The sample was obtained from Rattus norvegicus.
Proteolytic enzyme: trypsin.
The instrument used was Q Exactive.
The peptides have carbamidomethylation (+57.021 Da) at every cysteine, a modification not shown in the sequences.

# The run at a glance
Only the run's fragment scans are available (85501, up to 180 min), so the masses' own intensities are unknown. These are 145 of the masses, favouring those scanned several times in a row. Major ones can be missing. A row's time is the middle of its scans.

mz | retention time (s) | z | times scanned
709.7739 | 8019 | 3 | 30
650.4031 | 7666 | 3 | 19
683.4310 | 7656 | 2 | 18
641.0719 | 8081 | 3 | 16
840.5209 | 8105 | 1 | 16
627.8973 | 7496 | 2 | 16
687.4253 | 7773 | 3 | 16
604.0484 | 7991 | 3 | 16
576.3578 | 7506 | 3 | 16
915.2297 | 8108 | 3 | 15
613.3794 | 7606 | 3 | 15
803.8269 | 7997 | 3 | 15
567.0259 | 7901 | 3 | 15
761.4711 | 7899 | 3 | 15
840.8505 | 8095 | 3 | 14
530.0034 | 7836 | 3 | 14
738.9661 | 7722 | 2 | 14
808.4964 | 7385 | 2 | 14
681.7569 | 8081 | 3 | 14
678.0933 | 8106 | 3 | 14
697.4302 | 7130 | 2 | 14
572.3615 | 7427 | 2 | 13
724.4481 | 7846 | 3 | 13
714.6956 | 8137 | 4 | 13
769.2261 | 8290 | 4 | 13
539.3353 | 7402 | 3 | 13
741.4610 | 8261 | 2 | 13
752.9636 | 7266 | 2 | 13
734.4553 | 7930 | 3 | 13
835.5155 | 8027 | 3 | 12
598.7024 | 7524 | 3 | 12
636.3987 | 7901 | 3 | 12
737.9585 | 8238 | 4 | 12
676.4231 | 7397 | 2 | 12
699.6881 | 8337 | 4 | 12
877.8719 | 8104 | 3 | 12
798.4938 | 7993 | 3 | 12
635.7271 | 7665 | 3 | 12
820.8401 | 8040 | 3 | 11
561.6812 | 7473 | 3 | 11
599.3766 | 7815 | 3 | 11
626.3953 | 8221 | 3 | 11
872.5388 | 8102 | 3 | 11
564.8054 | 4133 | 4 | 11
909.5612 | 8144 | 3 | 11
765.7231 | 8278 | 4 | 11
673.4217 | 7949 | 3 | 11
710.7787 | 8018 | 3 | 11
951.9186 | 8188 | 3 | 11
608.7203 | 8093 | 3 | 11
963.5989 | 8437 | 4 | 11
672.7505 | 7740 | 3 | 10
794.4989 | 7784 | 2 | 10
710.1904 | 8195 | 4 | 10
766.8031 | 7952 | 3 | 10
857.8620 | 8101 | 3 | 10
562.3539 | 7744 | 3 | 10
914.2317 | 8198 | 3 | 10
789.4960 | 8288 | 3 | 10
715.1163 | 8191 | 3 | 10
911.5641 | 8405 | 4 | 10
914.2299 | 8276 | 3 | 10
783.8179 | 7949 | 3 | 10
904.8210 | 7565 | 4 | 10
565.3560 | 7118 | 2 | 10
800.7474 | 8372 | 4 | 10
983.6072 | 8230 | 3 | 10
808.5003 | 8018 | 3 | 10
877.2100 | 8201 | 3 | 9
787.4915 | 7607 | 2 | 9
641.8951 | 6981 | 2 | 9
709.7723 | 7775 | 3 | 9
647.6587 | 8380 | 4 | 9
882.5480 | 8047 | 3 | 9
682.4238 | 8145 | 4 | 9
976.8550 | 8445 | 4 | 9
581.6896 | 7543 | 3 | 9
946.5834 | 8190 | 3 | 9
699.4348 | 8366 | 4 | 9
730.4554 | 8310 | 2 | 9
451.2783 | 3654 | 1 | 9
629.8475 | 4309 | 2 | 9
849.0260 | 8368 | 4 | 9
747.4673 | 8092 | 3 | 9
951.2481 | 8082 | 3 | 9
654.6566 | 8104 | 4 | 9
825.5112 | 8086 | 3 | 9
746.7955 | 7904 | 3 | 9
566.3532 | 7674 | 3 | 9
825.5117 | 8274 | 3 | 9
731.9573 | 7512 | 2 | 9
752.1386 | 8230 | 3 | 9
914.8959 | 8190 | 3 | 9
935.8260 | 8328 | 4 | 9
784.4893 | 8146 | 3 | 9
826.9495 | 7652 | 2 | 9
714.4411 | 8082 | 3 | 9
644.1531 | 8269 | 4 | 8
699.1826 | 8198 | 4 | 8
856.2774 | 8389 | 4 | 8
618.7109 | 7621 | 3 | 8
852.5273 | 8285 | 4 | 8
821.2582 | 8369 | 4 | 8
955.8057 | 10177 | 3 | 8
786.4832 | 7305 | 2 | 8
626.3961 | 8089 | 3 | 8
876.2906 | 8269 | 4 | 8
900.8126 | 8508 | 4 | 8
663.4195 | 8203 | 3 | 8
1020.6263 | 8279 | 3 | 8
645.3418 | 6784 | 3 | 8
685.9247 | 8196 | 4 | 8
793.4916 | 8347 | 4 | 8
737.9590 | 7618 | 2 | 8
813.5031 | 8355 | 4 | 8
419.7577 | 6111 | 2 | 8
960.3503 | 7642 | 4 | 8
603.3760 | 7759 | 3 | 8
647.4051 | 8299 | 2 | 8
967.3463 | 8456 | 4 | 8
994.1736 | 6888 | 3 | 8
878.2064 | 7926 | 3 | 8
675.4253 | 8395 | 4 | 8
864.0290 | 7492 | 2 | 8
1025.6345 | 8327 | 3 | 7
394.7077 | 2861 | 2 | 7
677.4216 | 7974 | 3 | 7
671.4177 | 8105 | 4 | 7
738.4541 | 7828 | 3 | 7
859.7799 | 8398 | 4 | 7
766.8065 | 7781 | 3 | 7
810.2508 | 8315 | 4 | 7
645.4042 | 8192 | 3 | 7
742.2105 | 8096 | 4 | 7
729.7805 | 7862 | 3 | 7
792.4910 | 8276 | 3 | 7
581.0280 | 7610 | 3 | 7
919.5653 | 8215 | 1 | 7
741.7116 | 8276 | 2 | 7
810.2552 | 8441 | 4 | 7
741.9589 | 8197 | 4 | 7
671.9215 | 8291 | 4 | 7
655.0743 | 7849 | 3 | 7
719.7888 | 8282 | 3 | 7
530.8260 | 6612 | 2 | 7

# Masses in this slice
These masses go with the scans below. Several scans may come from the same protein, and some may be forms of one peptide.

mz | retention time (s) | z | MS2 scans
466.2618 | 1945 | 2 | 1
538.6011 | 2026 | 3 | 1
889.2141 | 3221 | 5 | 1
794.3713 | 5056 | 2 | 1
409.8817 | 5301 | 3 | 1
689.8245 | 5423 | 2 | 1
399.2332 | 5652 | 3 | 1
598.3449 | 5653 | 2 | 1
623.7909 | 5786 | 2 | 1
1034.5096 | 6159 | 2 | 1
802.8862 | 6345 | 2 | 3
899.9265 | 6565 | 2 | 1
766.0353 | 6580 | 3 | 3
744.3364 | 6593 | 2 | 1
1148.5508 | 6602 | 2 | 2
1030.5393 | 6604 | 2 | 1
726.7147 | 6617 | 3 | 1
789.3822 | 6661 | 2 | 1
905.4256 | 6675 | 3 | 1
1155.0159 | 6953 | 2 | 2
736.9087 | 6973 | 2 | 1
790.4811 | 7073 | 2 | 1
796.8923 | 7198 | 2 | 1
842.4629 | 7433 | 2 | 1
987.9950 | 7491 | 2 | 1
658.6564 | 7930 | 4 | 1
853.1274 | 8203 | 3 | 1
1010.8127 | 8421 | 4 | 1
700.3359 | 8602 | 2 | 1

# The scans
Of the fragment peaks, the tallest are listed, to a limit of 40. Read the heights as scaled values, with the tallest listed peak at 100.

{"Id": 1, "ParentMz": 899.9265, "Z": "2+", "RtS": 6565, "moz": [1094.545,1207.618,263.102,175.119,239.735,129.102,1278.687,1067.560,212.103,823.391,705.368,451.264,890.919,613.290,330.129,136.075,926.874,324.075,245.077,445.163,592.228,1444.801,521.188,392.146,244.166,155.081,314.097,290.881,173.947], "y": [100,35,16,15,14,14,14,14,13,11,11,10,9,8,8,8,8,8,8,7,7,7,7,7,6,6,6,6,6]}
Peak labels: {"1094.55": "y9", "1207.62": "y10", "263.10": "b2", "175.12": "y1", "1278.69": "y11", "823.39": "y6", "451.26": "y3", "890.92": "parent-H2O(2+)", "330.13": "int. EEA", "136.08": "immonium Y", "245.08": "int. DE", "592.23": "b5", "521.19": "b4", "392.15": "b3"}
Leading candidate: FDEEAIGTIQEDYLR
P(correct): 99%
Source protein: Myosin regulatory light chain RLC-A (Rlc-a, P13832)

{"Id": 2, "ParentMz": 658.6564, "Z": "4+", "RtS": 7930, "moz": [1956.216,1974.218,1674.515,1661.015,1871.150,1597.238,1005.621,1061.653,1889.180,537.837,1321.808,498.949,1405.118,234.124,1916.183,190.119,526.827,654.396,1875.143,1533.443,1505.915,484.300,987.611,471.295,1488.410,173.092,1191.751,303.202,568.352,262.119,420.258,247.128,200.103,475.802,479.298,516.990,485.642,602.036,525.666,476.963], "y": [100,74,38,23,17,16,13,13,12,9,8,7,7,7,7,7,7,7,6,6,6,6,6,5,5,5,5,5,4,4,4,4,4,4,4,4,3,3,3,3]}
Peak labels: -
Leading candidate: no peptide assigned

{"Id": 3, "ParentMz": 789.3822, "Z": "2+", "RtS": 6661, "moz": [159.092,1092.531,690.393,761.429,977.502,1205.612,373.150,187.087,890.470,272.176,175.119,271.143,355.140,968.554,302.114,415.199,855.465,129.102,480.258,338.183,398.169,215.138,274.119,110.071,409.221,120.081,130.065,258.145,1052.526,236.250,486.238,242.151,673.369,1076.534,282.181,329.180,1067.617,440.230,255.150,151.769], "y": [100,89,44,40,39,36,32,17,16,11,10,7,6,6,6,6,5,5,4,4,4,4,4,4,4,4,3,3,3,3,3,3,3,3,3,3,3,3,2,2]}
Peak labels: {"159.09": "immonium W", "1092.53": "y10", "690.39": "y6", "761.43": "y7", "977.50": "y9", "1205.61": "y11", "373.15": "b3", "890.47": "y8", "175.12": "y1", "355.14": "b3-H2O", "302.11": "int. DW", "415.20": "int. DWL", "480.26": "y4", "338.18": "y2", "274.12": "int. DW-CO", "409.22": "y3", "486.24": "b4", "673.37": "y6-NH3", "282.18": "int. APL"}
Leading candidate: ADWLDSEAPLAAYR
P(correct): 99%
Source protein: Peroxisomal acyl-coenzyme A oxidase 3 (Acox3, Q63448)

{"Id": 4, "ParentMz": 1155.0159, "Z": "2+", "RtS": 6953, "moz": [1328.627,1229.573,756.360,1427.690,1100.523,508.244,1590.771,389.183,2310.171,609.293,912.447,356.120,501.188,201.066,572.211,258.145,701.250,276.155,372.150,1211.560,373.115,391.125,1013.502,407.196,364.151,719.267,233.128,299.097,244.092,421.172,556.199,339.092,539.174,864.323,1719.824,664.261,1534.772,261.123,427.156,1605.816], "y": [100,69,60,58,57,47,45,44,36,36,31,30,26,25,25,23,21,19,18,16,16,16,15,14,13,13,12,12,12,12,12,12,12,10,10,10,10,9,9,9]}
Peak labels: {"1229.57": "y11", "756.36": "y6", "1100.52": "y10", "508.24": "y4", "389.18": "y3-H2O", "609.29": "y5", "912.45": "y8", "258.15": "y2-H2O", "276.16": "y2", "1211.56": "y11-H2O", "1013.50": "y9", "407.20": "y3", "364.15": "int. AEY", "244.09": "int. GDA", "421.17": "int. GAEY"}
Leading candidate: WGDAGAEYVMESTGVFTTMEK
P(correct): 85%
Source protein: a variant or close relative of Glyceraldehyde-3-phosphate dehydrogenase (Gapdh, P04797)

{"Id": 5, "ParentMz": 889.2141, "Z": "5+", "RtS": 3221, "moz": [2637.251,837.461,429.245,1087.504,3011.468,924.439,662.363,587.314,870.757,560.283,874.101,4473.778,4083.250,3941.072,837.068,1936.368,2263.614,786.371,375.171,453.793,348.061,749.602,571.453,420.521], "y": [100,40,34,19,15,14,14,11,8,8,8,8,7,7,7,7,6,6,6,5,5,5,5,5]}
Peak labels: -
Leading candidate: no confident match

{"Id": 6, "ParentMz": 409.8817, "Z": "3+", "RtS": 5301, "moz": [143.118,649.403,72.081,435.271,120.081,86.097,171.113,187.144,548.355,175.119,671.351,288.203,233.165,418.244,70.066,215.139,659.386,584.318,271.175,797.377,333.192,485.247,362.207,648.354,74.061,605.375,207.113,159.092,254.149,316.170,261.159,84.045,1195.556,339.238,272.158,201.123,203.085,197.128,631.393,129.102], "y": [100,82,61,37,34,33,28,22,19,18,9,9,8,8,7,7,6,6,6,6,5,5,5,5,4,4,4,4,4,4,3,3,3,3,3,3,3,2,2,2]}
Peak labels: {"120.08": "immonium F", "86.10": "immonium L/I", "175.12": "y1", "288.20": "y2", "233.17": "a2", "70.07": "immonium P", "271.18": "y2-NH3", "797.38": "y6", "261.16": "b2"}
Leading candidate: LFGIPCHDLR
P(correct): 75%
Source protein: Sphingosine-1-phosphate phosphatase 1 (Sgpp1, Q99P55), if the peptide is right
Probably co-isolated: AVTIFIR [z=2] - b2 171.11, b3 272.16, y3 435.27, y4 548.36, y5 649.40

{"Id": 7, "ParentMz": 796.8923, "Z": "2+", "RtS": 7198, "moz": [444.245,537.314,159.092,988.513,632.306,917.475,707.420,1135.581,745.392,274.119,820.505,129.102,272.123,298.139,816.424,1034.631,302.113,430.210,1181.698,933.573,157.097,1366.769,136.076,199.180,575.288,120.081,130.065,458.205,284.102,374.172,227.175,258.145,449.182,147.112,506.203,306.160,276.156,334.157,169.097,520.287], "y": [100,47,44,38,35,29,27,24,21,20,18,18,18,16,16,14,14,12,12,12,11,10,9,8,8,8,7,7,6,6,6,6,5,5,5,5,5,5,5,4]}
Peak labels: {"444.25": "y4", "159.09": "immonium W", "988.51": "y10", "632.31": "y6", "917.48": "y9", "1135.58": "y11", "745.39": "y7", "274.12": "int. DW-CO", "129.10": "a2", "272.12": "b3", "298.14": "int. PAE", "816.42": "y8", "302.11": "int. DW", "430.21": "a4", "157.10": "b2", "575.29": "y5", "120.08": "immonium F", "458.21": "b4", "258.15": "y2-H2O", "449.18": "int. DWF", "147.11": "y1", "306.16": "int. WF-CO", "276.16": "y2", "334.16": "int. WF", "169.10": "int. PA"}
Leading candidate: GVDWFATAIGMPAEK
P(correct): 99%
Source protein: Major facilitator superfamily domain containing 10 (Mfsd10, D3ZD83)
Probably co-isolated: LLGQFTLIGIPPAPR [z=2] - b2 227.18, y5 537.31, y7 707.42, y8 820.51, y10 1034.63, y11 1181.70

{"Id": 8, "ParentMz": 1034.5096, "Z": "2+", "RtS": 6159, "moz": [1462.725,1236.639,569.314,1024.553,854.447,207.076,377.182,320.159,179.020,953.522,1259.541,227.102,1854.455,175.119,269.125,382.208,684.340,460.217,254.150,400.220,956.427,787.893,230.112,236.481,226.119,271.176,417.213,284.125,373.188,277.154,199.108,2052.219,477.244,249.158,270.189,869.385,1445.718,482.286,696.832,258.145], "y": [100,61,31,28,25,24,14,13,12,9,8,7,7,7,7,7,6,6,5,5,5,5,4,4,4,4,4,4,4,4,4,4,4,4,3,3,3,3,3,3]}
Peak labels: {"1462.73": "y14", "1236.64": "y12", "569.31": "y5", "1024.55": "y10", "854.45": "y8", "207.08": "b1", "377.18": "b3", "320.16": "b2", "953.52": "y9", "227.10": "int. PE", "175.12": "y1", "684.34": "y6", "460.22": "b4-H2O", "400.22": "int. LGTQ", "230.11": "int. TQ", "226.12": "int. QP", "271.18": "y2-NH3", "284.13": "int. PDA", "199.11": "int. PE-CO", "482.29": "y4"}
Leading candidate: [+43.0058]-YLGTQPEPDAVGLDSGHIR
P(correct): 90%
Source protein: Thiosulfate sulfurtransferase (Tst, P24329)

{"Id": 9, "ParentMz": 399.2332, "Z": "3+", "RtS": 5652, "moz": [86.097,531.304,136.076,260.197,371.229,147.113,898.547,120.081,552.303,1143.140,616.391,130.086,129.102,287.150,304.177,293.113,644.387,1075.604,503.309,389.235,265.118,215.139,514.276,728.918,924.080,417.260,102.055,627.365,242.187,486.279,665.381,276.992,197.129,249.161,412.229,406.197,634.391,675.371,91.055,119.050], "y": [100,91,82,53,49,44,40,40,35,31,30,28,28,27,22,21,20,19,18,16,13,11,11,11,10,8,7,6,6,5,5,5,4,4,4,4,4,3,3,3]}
Peak labels: {"86.10": "immonium L/I", "531.30": "b4", "136.08": "immonium Y", "260.20": "y2", "371.23": "y3-H2O", "147.11": "y1", "120.08": "immonium F", "552.30": "y4", "616.39": "a5", "130.09": "y1-NH3", "129.10": "y1-H2O", "287.15": "b2-NH3", "304.18": "b2", "293.11": "int. YE", "644.39": "b5", "503.31": "a4", "389.24": "y3", "265.12": "int. YE-CO", "514.28": "b4-NH3", "417.26": "b3", "102.06": "immonium E", "627.37": "b5-NH3", "242.19": "y2-H2O", "665.38": "y5", "406.20": "int. LYE"}
Leading candidate: FRLNLYELK
P(correct): 99%
Source protein: Proteasome subunit beta type-3 (Psmb3, P40112)

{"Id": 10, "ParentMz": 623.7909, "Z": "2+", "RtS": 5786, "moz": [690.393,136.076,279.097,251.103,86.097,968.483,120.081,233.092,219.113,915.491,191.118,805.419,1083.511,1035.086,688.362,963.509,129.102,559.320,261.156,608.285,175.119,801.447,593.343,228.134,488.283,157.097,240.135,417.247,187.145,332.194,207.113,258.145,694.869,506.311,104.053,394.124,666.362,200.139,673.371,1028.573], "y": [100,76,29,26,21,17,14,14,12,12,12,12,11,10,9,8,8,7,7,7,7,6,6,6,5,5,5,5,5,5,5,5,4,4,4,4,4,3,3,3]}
Peak labels: {"690.39": "y6", "136.08": "immonium Y", "279.10": "b2", "251.10": "a2", "86.10": "immonium L/I", "968.48": "y8", "120.08": "immonium F", "805.42": "y7", "1083.51": "y9", "175.12": "y1", "593.34": "y5", "506.31": "y4", "394.12": "int. DYD", "673.37": "y6-NH3"}
Leading candidate: YDYDPSFAIR
P(correct): 99%
Source protein: 5'-nucleotidase domain-containing protein 2 (Nt5dc2, Q6Q0N3)
Probably co-isolated: AFINLEAAGVGGK [z=2] - b2 219.11, y3 261.16, b3 332.19, y5 417.25, y6 488.28, b5 559.32, b6 688.36, y9 801.45, y10 915.49, y11 1028.57

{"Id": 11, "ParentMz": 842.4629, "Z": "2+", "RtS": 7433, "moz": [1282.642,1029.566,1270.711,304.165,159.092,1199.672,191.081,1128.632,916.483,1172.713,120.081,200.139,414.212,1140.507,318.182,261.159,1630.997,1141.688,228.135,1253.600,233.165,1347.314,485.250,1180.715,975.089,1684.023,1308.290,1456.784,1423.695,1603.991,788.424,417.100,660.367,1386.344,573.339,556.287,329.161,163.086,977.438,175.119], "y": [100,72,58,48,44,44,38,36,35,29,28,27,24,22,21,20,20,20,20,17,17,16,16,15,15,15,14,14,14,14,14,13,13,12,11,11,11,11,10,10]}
Peak labels: {"1029.57": "y9", "1270.71": "y12", "304.17": "y2", "159.09": "immonium W", "1199.67": "y11", "1128.63": "y10", "916.48": "y8", "200.14": "a2", "414.21": "b3", "228.14": "b2", "485.25": "b4", "1456.78": "y13", "788.42": "y7", "660.37": "y6", "573.34": "y5", "556.29": "b5", "329.16": "int. WAA", "175.12": "y1"}
Leading candidate: NLWAAVLQQSGVLER
P(correct): 99%
Source protein: Peroxisomal acyl-coenzyme A oxidase 3 (Acox3, Q63448)

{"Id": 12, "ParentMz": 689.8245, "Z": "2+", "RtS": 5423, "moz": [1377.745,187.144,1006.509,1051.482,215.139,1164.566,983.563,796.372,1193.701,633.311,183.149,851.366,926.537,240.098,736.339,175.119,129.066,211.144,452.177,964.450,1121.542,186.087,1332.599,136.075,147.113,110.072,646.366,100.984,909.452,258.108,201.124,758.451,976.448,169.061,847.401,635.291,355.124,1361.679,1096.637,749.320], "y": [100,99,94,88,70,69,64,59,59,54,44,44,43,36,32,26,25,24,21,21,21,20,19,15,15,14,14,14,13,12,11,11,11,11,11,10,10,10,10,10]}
Peak labels: {"1006.51": "y8", "796.37": "y6", "633.31": "y5", "240.10": "b2-H2O", "175.12": "y1", "452.18": "b4-H2O", "1121.54": "y9", "136.08": "immonium Y", "909.45": "y7", "258.11": "b2", "355.12": "b3-H2O"}
Leading candidate: EQDPLYGSWQR
P(correct): 99%
Source protein: Major facilitator superfamily domain containing 10 (Mfsd10, D3ZD83)
Probably co-isolated: TIISLDTSQMNR [z=2] - b2 215.14, y5 635.29, y6 736.34, y7 851.37, y8 964.45, y9 1051.48, y10 1164.57

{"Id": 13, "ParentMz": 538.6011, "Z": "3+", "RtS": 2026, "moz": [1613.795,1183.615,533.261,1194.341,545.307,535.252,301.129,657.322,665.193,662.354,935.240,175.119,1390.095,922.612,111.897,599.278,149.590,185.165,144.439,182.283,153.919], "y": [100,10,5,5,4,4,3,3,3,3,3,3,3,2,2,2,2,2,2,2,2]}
Peak labels: {"1613.80": "parent", "1183.62": "y11", "545.31": "y5", "535.25": "b9(2+)", "175.12": "y1", "599.28": "b5"}
Leading candidate: NCRPANAERPTTAR
P(correct): 90%
Source protein: U3 small nucleolar RNA-associated protein 18 homolog (Utp18, A0A8I5ZPJ9)

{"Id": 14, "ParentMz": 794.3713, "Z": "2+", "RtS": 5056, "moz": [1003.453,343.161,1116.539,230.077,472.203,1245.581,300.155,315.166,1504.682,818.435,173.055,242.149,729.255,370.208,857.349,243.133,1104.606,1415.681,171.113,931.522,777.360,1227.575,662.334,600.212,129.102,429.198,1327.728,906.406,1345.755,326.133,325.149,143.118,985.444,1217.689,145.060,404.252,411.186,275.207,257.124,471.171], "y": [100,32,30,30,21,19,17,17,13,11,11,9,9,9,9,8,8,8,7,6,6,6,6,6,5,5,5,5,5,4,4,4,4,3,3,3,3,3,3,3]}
Peak labels: {"343.16": "b4", "1116.54": "y10", "472.20": "b5", "1245.58": "y11", "300.16": "int. VAE", "315.17": "a4", "173.06": "b2", "1415.68": "y13", "1227.58": "y11-H2O", "129.10": "y1-H2O", "429.20": "int. VAEE", "325.15": "b4-H2O", "145.06": "a2"}
Leading candidate: DGVAEEEETVDLGPK
P(correct): 60%
Source protein: PTPRF interacting protein alpha 4 (Ppfia4, A0A8I5ZQL8), if the peptide is right

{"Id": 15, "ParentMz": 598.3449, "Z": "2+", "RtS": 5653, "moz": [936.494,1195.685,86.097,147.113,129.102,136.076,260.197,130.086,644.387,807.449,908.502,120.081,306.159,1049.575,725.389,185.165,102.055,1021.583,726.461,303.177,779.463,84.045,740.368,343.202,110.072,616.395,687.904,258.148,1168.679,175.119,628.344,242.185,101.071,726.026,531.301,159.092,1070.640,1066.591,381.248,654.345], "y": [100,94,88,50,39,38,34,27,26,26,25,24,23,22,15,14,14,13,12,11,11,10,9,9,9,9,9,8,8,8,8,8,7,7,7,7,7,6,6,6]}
Same neutral mass as scan 9, at another charge and at about the same time. Shared peaks include scan 9's b4, b5, y1 and y2.
Peak labels: {"936.49": "b7", "1195.69": "parent", "86.10": "immonium L/I", "147.11": "y1", "129.10": "y1-H2O", "136.08": "immonium Y", "260.20": "y2", "130.09": "y1-NH3", "644.39": "b5", "807.45": "b6", "908.50": "a7", "120.08": "immonium F", "1049.58": "b8", "102.06": "immonium E", "1021.58": "a8", "84.05": "immonium E-H2O", "616.40": "a5", "242.19": "y2-H2O", "531.30": "b4"}
Leading candidate: FRLNLYELK
P(correct): 99%
Source protein: Proteasome subunit beta type-3 (Psmb3, P40112)

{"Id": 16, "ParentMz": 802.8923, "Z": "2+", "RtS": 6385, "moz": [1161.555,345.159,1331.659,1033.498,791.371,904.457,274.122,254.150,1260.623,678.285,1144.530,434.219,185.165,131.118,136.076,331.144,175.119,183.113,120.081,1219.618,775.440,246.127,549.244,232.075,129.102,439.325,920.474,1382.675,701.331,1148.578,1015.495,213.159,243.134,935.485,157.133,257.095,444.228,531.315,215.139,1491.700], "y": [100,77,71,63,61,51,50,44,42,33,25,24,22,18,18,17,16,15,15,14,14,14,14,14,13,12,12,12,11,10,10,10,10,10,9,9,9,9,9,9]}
Peak labels: {"1161.56": "y9", "345.16": "b3", "1331.66": "y11", "1033.50": "y8", "791.37": "y6", "904.46": "y7", "274.12": "b2", "1260.62": "y10", "678.29": "y5", "1144.53": "y9-NH3", "434.22": "y3", "331.14": "int. CAV", "175.12": "y1", "246.13": "a2", "549.24": "y4", "232.08": "int. CA", "701.33": "b6", "1015.50": "y8-H2O", "243.13": "int. EI", "444.23": "b4", "215.14": "int. EI-CO", "1491.70": "y12"}
Leading candidate: ICAVQEIIEDCVR
P(correct): 99%
Source protein: BAG family molecular chaperone regulator 5 (Bag5, Q5QJC9)

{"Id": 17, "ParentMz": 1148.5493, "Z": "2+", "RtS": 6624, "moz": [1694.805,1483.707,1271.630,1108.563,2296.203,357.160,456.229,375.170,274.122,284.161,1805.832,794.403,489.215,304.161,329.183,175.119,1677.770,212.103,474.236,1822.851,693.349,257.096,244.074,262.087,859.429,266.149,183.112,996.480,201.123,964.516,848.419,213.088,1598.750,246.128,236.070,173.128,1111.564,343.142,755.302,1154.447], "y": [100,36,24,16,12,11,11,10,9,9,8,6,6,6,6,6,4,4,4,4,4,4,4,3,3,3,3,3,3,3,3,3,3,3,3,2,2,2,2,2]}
Peak labels: {"1694.81": "y15", "1483.71": "y13", "1271.63": "y11", "1108.56": "y10", "357.16": "b3-H2O", "456.23": "b4-H2O", "375.17": "b3", "274.12": "b2", "1805.83": "y16-NH3", "794.40": "y6", "489.22": "int. CTVQ", "304.16": "y2", "329.18": "int. TVQ", "175.12": "y1", "1677.77": "y15-NH3", "212.10": "int. PN", "474.24": "b4", "1822.85": "y16", "693.35": "y5", "244.07": "int. CT-H2O", "262.09": "int. CT", "183.11": "int. TV-H2O", "201.12": "int. TV", "964.52": "y8", "213.09": "int. PD", "246.13": "a2", "173.13": "int. TV-CO"}
Leading candidate: ICTVQPNPDYGSAVTFLEER
P(correct): 99%
Source protein: Aminoacylase-1A (Acy1a, Q6AYS7)

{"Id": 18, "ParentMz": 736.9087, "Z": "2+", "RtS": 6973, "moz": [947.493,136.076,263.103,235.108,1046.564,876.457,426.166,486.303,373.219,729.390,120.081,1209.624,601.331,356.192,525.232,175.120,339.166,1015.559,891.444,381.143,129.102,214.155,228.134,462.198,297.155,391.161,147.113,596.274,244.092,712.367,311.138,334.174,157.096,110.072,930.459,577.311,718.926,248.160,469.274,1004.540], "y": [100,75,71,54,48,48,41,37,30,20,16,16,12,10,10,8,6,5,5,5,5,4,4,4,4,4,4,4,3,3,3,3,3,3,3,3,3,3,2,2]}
Peak labels: {"356.19": "b3", "339.17": "b3-NH3", "891.44": "y7", "129.10": "y1-H2O", "214.16": "a2", "147.11": "y1", "577.31": "y5", "248.16": "y2", "469.27": "b4", "1004.54": "y8"}
Leading candidate: QLNLIWQLTDTK
P(correct): 90%
Source protein: CD276 antigen (Cd276, Q7TPB4)
Probably co-isolated: DFYVAFQDLPTR [z=2] - y1 175.12, b2 263.10, y3 373.22, b3 426.17, y4 486.30, b4 525.23, b5 596.27, y5 601.33, y6 729.39, y7 876.46, y8 947.49, y9 1046.56, y10 1209.62

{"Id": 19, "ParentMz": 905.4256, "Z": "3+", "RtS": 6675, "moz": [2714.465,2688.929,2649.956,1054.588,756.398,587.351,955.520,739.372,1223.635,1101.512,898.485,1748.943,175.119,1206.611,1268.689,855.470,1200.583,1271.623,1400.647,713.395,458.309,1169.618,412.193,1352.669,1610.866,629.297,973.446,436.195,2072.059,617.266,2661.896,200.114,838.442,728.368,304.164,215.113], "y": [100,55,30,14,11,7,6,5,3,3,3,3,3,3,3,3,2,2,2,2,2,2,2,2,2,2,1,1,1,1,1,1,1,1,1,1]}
Peak labels: {"1101.51": "y9", "175.12": "y1", "1200.58": "y10", "1271.62": "y11", "1400.65": "y12", "629.30": "y5", "973.45": "y8", "436.20": "b4-H2O", "617.27": "b5", "728.37": "y6", "304.16": "y2"}
Leading candidate: [+43.0058]-HSSVYPTQEELEAVQNMVSHTER
P(correct): 35%
Source protein: Interleukin enhancer-binding factor 3 (Ilf3, Q9JIL3), if the peptide is right

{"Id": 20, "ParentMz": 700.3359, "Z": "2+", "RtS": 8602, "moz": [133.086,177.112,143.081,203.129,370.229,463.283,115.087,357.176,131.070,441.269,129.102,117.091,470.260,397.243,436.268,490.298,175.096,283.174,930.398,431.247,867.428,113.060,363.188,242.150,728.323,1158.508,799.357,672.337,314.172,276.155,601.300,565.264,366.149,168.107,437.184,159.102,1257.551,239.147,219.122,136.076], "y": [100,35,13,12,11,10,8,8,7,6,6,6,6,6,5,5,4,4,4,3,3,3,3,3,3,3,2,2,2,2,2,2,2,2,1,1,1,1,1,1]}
Peak labels: {"143.08": "b1", "115.09": "a1", "357.18": "b3", "470.26": "b4", "930.40": "y8", "363.19": "y3", "242.15": "b2", "728.32": "y6", "1158.51": "y10", "799.36": "y7", "672.34": "b6", "276.16": "y2", "601.30": "b5", "565.26": "y5", "366.15": "int. MAY", "437.18": "int. AYMA", "136.08": "immonium Y"}
Leading candidate: [+43.0058]-VVDLMAYMASKE
P(correct): 90%
Source protein: Glyceraldehyde-3-phosphate dehydrogenase (Gapdh, P04797)

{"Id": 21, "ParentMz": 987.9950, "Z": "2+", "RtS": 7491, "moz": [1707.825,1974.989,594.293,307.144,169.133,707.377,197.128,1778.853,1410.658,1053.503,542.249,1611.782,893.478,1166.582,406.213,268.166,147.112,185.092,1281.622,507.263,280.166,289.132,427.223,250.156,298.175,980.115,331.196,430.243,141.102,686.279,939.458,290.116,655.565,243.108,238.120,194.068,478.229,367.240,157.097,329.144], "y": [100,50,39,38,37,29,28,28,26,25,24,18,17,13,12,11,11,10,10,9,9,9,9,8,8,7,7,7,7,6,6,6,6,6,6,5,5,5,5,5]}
Peak labels: {"1707.83": "y15", "1974.99": "parent", "594.29": "y5", "307.14": "y2", "169.13": "a2", "707.38": "y6", "197.13": "b2", "1778.85": "y16", "1410.66": "y12", "1053.50": "y9", "542.25": "int. PSIED", "893.48": "y8", "1166.58": "y10", "406.21": "y3", "268.17": "b3", "147.11": "y1", "185.09": "int. PS", "1281.62": "y11", "507.26": "y4", "280.17": "int. PSI-H2O", "289.13": "y2-H2O", "250.16": "b3-H2O", "298.18": "int. PSI", "290.12": "y2-NH3", "157.10": "int. PS-CO"}
Leading candidate: VPAPSIEDICSVLSTVCK
P(correct): 99%
Source protein: Replication factor C subunit 3 (Rfc3, F7F7G0)

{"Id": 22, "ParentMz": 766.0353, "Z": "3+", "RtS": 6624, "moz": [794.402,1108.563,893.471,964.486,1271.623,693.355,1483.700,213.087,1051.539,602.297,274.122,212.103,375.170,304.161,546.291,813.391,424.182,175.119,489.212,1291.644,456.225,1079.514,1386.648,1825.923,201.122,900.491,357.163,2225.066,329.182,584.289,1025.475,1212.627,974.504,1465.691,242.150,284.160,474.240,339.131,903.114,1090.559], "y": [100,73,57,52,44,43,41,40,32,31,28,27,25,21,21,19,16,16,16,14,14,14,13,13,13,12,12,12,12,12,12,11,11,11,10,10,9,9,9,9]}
The same neutral mass as scan 17, in a different charge state and at about the same time. Recurring here: that scan's b4, y1, y2, y5, y6, y10, y11 and y13.
Peak labels: {"794.40": "y6", "1108.56": "y10", "893.47": "y7", "1271.62": "y11", "693.36": "y5", "1483.70": "y13", "213.09": "int. PD", "1051.54": "y9", "602.30": "b5", "274.12": "b2", "212.10": "int. PN", "375.17": "b3", "304.16": "y2", "546.29": "y4", "813.39": "b7", "424.18": "int. PNPD", "175.12": "y1", "489.21": "int. CTVQ", "456.23": "b4-H2O", "1386.65": "y12", "201.12": "int. TV", "357.16": "b3-H2O", "329.18": "int. TVQ", "584.29": "b5-H2O", "1025.48": "b9", "1465.69": "y13-H2O", "474.24": "b4", "1090.56": "y10-H2O"}
Leading candidate: ICTVQPNPDYGSAVTFLEER
P(correct): 99%
Source protein: Aminoacylase-1A (Acy1a, Q6AYS7)

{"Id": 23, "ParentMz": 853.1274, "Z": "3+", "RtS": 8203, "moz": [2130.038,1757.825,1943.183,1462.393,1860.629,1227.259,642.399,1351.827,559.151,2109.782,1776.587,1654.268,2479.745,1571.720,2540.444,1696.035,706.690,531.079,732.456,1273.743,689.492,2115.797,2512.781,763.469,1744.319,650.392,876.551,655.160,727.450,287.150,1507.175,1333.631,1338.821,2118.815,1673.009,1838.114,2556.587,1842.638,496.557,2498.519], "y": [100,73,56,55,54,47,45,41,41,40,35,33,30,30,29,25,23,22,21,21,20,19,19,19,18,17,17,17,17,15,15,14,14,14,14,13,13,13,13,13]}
Peak labels: {"1273.74": "y12", "763.47": "y7", "650.39": "y6", "876.55": "y8", "287.15": "a2"}
Leading candidate: QWLADALKENDPSNVLLFLVGSK
P(correct): 60%
Source protein: Ras-related protein Rab-34 (Rab34, Q5U1Y1), if the peptide is right

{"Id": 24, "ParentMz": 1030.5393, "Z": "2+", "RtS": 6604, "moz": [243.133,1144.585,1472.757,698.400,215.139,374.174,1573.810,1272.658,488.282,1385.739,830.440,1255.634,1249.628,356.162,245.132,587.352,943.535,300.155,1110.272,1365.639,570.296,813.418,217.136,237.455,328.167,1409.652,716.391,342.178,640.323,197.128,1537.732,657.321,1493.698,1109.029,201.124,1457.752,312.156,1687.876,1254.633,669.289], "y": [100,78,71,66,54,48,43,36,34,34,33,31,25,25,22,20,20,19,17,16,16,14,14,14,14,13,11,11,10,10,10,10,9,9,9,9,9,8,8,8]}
Peak labels: {"243.13": "b2", "1144.59": "y10", "1472.76": "y13", "215.14": "a2", "374.17": "b3", "1573.81": "y14", "1272.66": "y11", "488.28": "y4", "1385.74": "y12", "830.44": "y7", "1255.63": "y11-NH3", "356.16": "b3-H2O", "245.13": "int. LM", "587.35": "y5", "943.54": "y8", "570.30": "b5-H2O", "813.42": "y7-NH3", "217.14": "int. LM-CO", "716.39": "y6", "342.18": "int. NLN", "657.32": "b6-H2O", "201.12": "int. SL", "1254.63": "y11-H2O"}
Leading candidate: ELMLTSLQSNLNEVNQVK
P(correct): 99%
Source protein: Restin (Reed-Steinberg cell-expressed intermediate filament-associated protein), isoform CRA_b (Rsn, A6J139)

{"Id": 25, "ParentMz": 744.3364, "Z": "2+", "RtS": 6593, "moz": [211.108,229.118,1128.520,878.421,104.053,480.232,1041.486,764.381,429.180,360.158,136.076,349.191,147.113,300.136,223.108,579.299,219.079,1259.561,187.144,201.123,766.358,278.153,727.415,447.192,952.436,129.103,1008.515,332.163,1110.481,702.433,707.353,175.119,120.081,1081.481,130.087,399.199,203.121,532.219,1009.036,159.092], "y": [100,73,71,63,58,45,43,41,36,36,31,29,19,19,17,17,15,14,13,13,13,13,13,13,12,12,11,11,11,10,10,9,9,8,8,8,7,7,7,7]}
Peak labels: {"211.11": "b2-H2O", "229.12": "b2", "1128.52": "y11", "878.42": "y9", "104.05": "immonium M", "480.23": "y4", "1041.49": "y10", "764.38": "y8", "429.18": "b4-H2O", "360.16": "b3", "136.08": "immonium Y", "349.19": "y3", "147.11": "y1", "579.30": "y5", "219.08": "int. MS", "1259.56": "y12", "201.12": "a2", "278.15": "y2", "447.19": "b4", "129.10": "y1-H2O", "332.16": "a3", "707.35": "y7", "130.09": "y1-NH3"}
Leading candidate: [+42.0106]-SVMSYNGGAVMAMK
P(correct): 99%
Source protein: Proteasome subunit beta type-3 (Psmb3, P40112)

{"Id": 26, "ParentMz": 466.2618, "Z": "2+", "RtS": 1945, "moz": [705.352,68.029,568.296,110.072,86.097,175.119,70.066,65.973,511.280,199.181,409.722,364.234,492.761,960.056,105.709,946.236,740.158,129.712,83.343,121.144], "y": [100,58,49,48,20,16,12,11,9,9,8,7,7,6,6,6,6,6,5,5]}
Peak labels: {"705.35": "y7", "568.30": "y6", "110.07": "immonium H", "86.10": "immonium L/I", "175.12": "y1", "511.28": "y5", "199.18": "a2", "409.72": "y8(2+)", "364.23": "b3"}
Leading candidate: ILHGGAAHR
P(correct): 90%
Source protein: 55 kDa erythrocyte membrane protein (Mpp1, Q6F6B2)

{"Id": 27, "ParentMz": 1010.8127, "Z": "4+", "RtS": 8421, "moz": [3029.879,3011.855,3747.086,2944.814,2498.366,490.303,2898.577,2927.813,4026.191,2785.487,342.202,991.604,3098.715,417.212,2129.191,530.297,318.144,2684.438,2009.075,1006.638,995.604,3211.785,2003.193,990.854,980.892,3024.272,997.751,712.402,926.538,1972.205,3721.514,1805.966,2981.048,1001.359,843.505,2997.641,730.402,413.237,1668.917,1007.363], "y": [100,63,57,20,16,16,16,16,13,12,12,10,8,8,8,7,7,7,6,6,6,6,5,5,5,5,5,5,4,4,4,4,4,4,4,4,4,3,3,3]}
Peak labels: {"3747.09": "b35", "2498.37": "y23", "490.30": "y4", "2898.58": "y26", "2785.49": "y25", "342.20": "b3", "3098.72": "y28", "417.21": "int. PGYV", "2129.19": "y19", "530.30": "int. PGYVI", "318.14": "int. PGY", "2684.44": "y24", "2009.08": "b19", "3211.79": "y29", "1805.97": "y16", "2997.64": "y27", "413.24": "b4", "1668.92": "y15"}
Leading candidate: IEVAPGYVITVLTWPGTNPLLHSILLNSHTDVVPVFK
P(correct): 90%
Source protein: Aminoacylase-1A (Acy1a, Q6AYS7)

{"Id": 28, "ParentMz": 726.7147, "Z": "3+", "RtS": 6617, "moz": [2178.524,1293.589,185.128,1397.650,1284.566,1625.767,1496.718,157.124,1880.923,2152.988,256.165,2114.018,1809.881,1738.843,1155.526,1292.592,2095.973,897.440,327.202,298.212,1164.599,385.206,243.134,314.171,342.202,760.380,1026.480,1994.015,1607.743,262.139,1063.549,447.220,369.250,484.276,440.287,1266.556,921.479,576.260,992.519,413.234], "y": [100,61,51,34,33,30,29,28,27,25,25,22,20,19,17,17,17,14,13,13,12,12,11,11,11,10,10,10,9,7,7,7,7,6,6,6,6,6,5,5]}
Peak labels: {"185.13": "b2", "1397.65": "y12", "1284.57": "y11", "1625.77": "y14", "1496.72": "y13", "1880.92": "y17", "256.17": "int. AIA", "1809.88": "y16", "1738.84": "y15", "1155.53": "y10", "897.44": "y8", "327.20": "int. AIAA", "298.21": "b3", "385.21": "int. AALE", "243.13": "int. LE", "314.17": "int. ALE", "342.20": "int. LEV", "760.38": "y7", "1026.48": "y9", "1994.02": "y18", "1607.74": "y14-H2O", "262.14": "y2", "447.22": "y4", "369.25": "b4", "440.29": "b5", "1266.56": "y11-H2O", "576.26": "y5"}
Leading candidate: IAIAALEVLEEEHLAENADK
P(correct): 99%
Source protein: Ornithine aminotransferase, mitochondrial (Oat, P04182)

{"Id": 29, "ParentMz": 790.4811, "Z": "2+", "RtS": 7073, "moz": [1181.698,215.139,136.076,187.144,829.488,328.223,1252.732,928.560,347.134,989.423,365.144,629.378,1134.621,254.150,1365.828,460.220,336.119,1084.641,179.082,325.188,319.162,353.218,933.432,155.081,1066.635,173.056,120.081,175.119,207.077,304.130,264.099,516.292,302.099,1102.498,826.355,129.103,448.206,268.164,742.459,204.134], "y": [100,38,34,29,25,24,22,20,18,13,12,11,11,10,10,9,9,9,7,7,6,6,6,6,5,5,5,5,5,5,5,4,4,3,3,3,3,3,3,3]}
Peak labels: {"1181.70": "y11", "215.14": "b2", "187.14": "a2", "829.49": "y7", "328.22": "b3", "1252.73": "y12", "928.56": "y8", "629.38": "y5", "254.15": "int. PGV", "1365.83": "y13", "1084.64": "y10", "325.19": "int. APGV", "353.22": "int. PGVV", "155.08": "int. PG", "1066.64": "y10-H2O", "175.12": "y1", "516.29": "y4", "742.46": "y6"}
Leading candidate: TIIAPGVVSILNINR
P(correct): 99%
Source protein: Kinesin family member 11 (Kif11, A0ABK0LIN8)

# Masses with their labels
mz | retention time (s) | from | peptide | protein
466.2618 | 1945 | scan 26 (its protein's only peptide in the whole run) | ILHGGAAHR | Mpp1 (rests on one peptide)
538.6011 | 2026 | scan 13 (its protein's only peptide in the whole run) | NCRPANAERPTTAR | Utp18 (rests on one peptide)
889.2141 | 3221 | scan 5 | unknown | -
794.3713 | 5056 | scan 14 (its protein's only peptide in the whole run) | DGVAEEEETVDLGPK (uncertain) | Ppfia4, if the peptide is right (rests on one peptide)
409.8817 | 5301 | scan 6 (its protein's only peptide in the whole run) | LFGIPCHDLR (uncertain) | Sgpp1, if the peptide is right (rests on one peptide)
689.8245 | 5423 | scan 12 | EQDPLYGSWQR | Mfsd10
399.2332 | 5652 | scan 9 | FRLNLYELK | Psmb3
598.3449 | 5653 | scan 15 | FRLNLYELK | Psmb3
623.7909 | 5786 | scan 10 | YDYDPSFAIR | Nt5dc2
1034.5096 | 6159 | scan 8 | [+43.0058]-YLGTQPEPDAVGLDSGHIR | Tst
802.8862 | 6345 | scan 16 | ICAVQEIIEDCVR | Bag5
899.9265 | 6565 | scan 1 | FDEEAIGTIQEDYLR | Rlc-a
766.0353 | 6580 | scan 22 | ICTVQPNPDYGSAVTFLEER | Acy1a
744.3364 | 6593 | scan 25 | [+42.0106]-SVMSYNGGAVMAMK | Psmb3
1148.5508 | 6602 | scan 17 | ICTVQPNPDYGSAVTFLEER | Acy1a
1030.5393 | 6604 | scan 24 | ELMLTSLQSNLNEVNQVK | Rsn
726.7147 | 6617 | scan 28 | IAIAALEVLEEEHLAENADK | Oat
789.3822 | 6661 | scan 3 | ADWLDSEAPLAAYR | Acox3
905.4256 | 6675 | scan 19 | [+43.0058]-HSSVYPTQEELEAVQNMVSHTER (only a guess) | Ilf3, if the peptide is right
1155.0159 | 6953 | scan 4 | WGDAGAEYVMESTGVFTTMEK | a variant or close relative of Gapdh
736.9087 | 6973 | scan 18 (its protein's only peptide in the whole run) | QLNLIWQLTDTK | Cd276 (rests on one peptide)
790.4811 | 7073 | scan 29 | TIIAPGVVSILNINR | Kif11
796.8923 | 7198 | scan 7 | GVDWFATAIGMPAEK | Mfsd10
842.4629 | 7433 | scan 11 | NLWAAVLQQSGVLER | Acox3
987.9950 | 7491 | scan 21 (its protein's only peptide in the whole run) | VPAPSIEDICSVLSTVCK | Rfc3 (rests on one peptide)
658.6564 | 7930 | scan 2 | unknown | -
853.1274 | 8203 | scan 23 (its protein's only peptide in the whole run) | QWLADALKENDPSNVLLFLVGSK (uncertain) | Rab34, if the peptide is right (rests on one peptide)
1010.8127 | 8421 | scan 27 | IEVAPGYVITVLTWPGTNPLLHSILLNSHTDVVPVFK | Acy1a
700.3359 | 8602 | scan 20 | [+43.0058]-VVDLMAYMASKE | Gapdh

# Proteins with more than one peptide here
- Scans 3 and 11: 2 peptides of Peroxisomal acyl-coenzyme A oxidase 3 (Acox3, Q63448). These scans cover residues 506-519 and 665-679 of its 700 residues.
- Scans 4 and 20: 2 peptides of Glyceraldehyde-3-phosphate dehydrogenase (Gapdh, P04797) or of its close relatives.
- Scans 7 and 12: 2 peptides of Major facilitator superfamily domain containing 10 (Mfsd10, D3ZD83). These scans cover residues 57-82 of its 537 residues.
- Scans 9, 15 and 25: 2 peptides of Proteasome subunit beta type-3 (Psmb3, P40112). These scans cover residues 2-15 and 69-77 of its 205 residues.
- Scans 17, 22 and 27: 2 peptides of Aminoacylase-1A (Acy1a, Q6AYS7). These scans cover residues 22-41 and 52-88 of its 408 residues.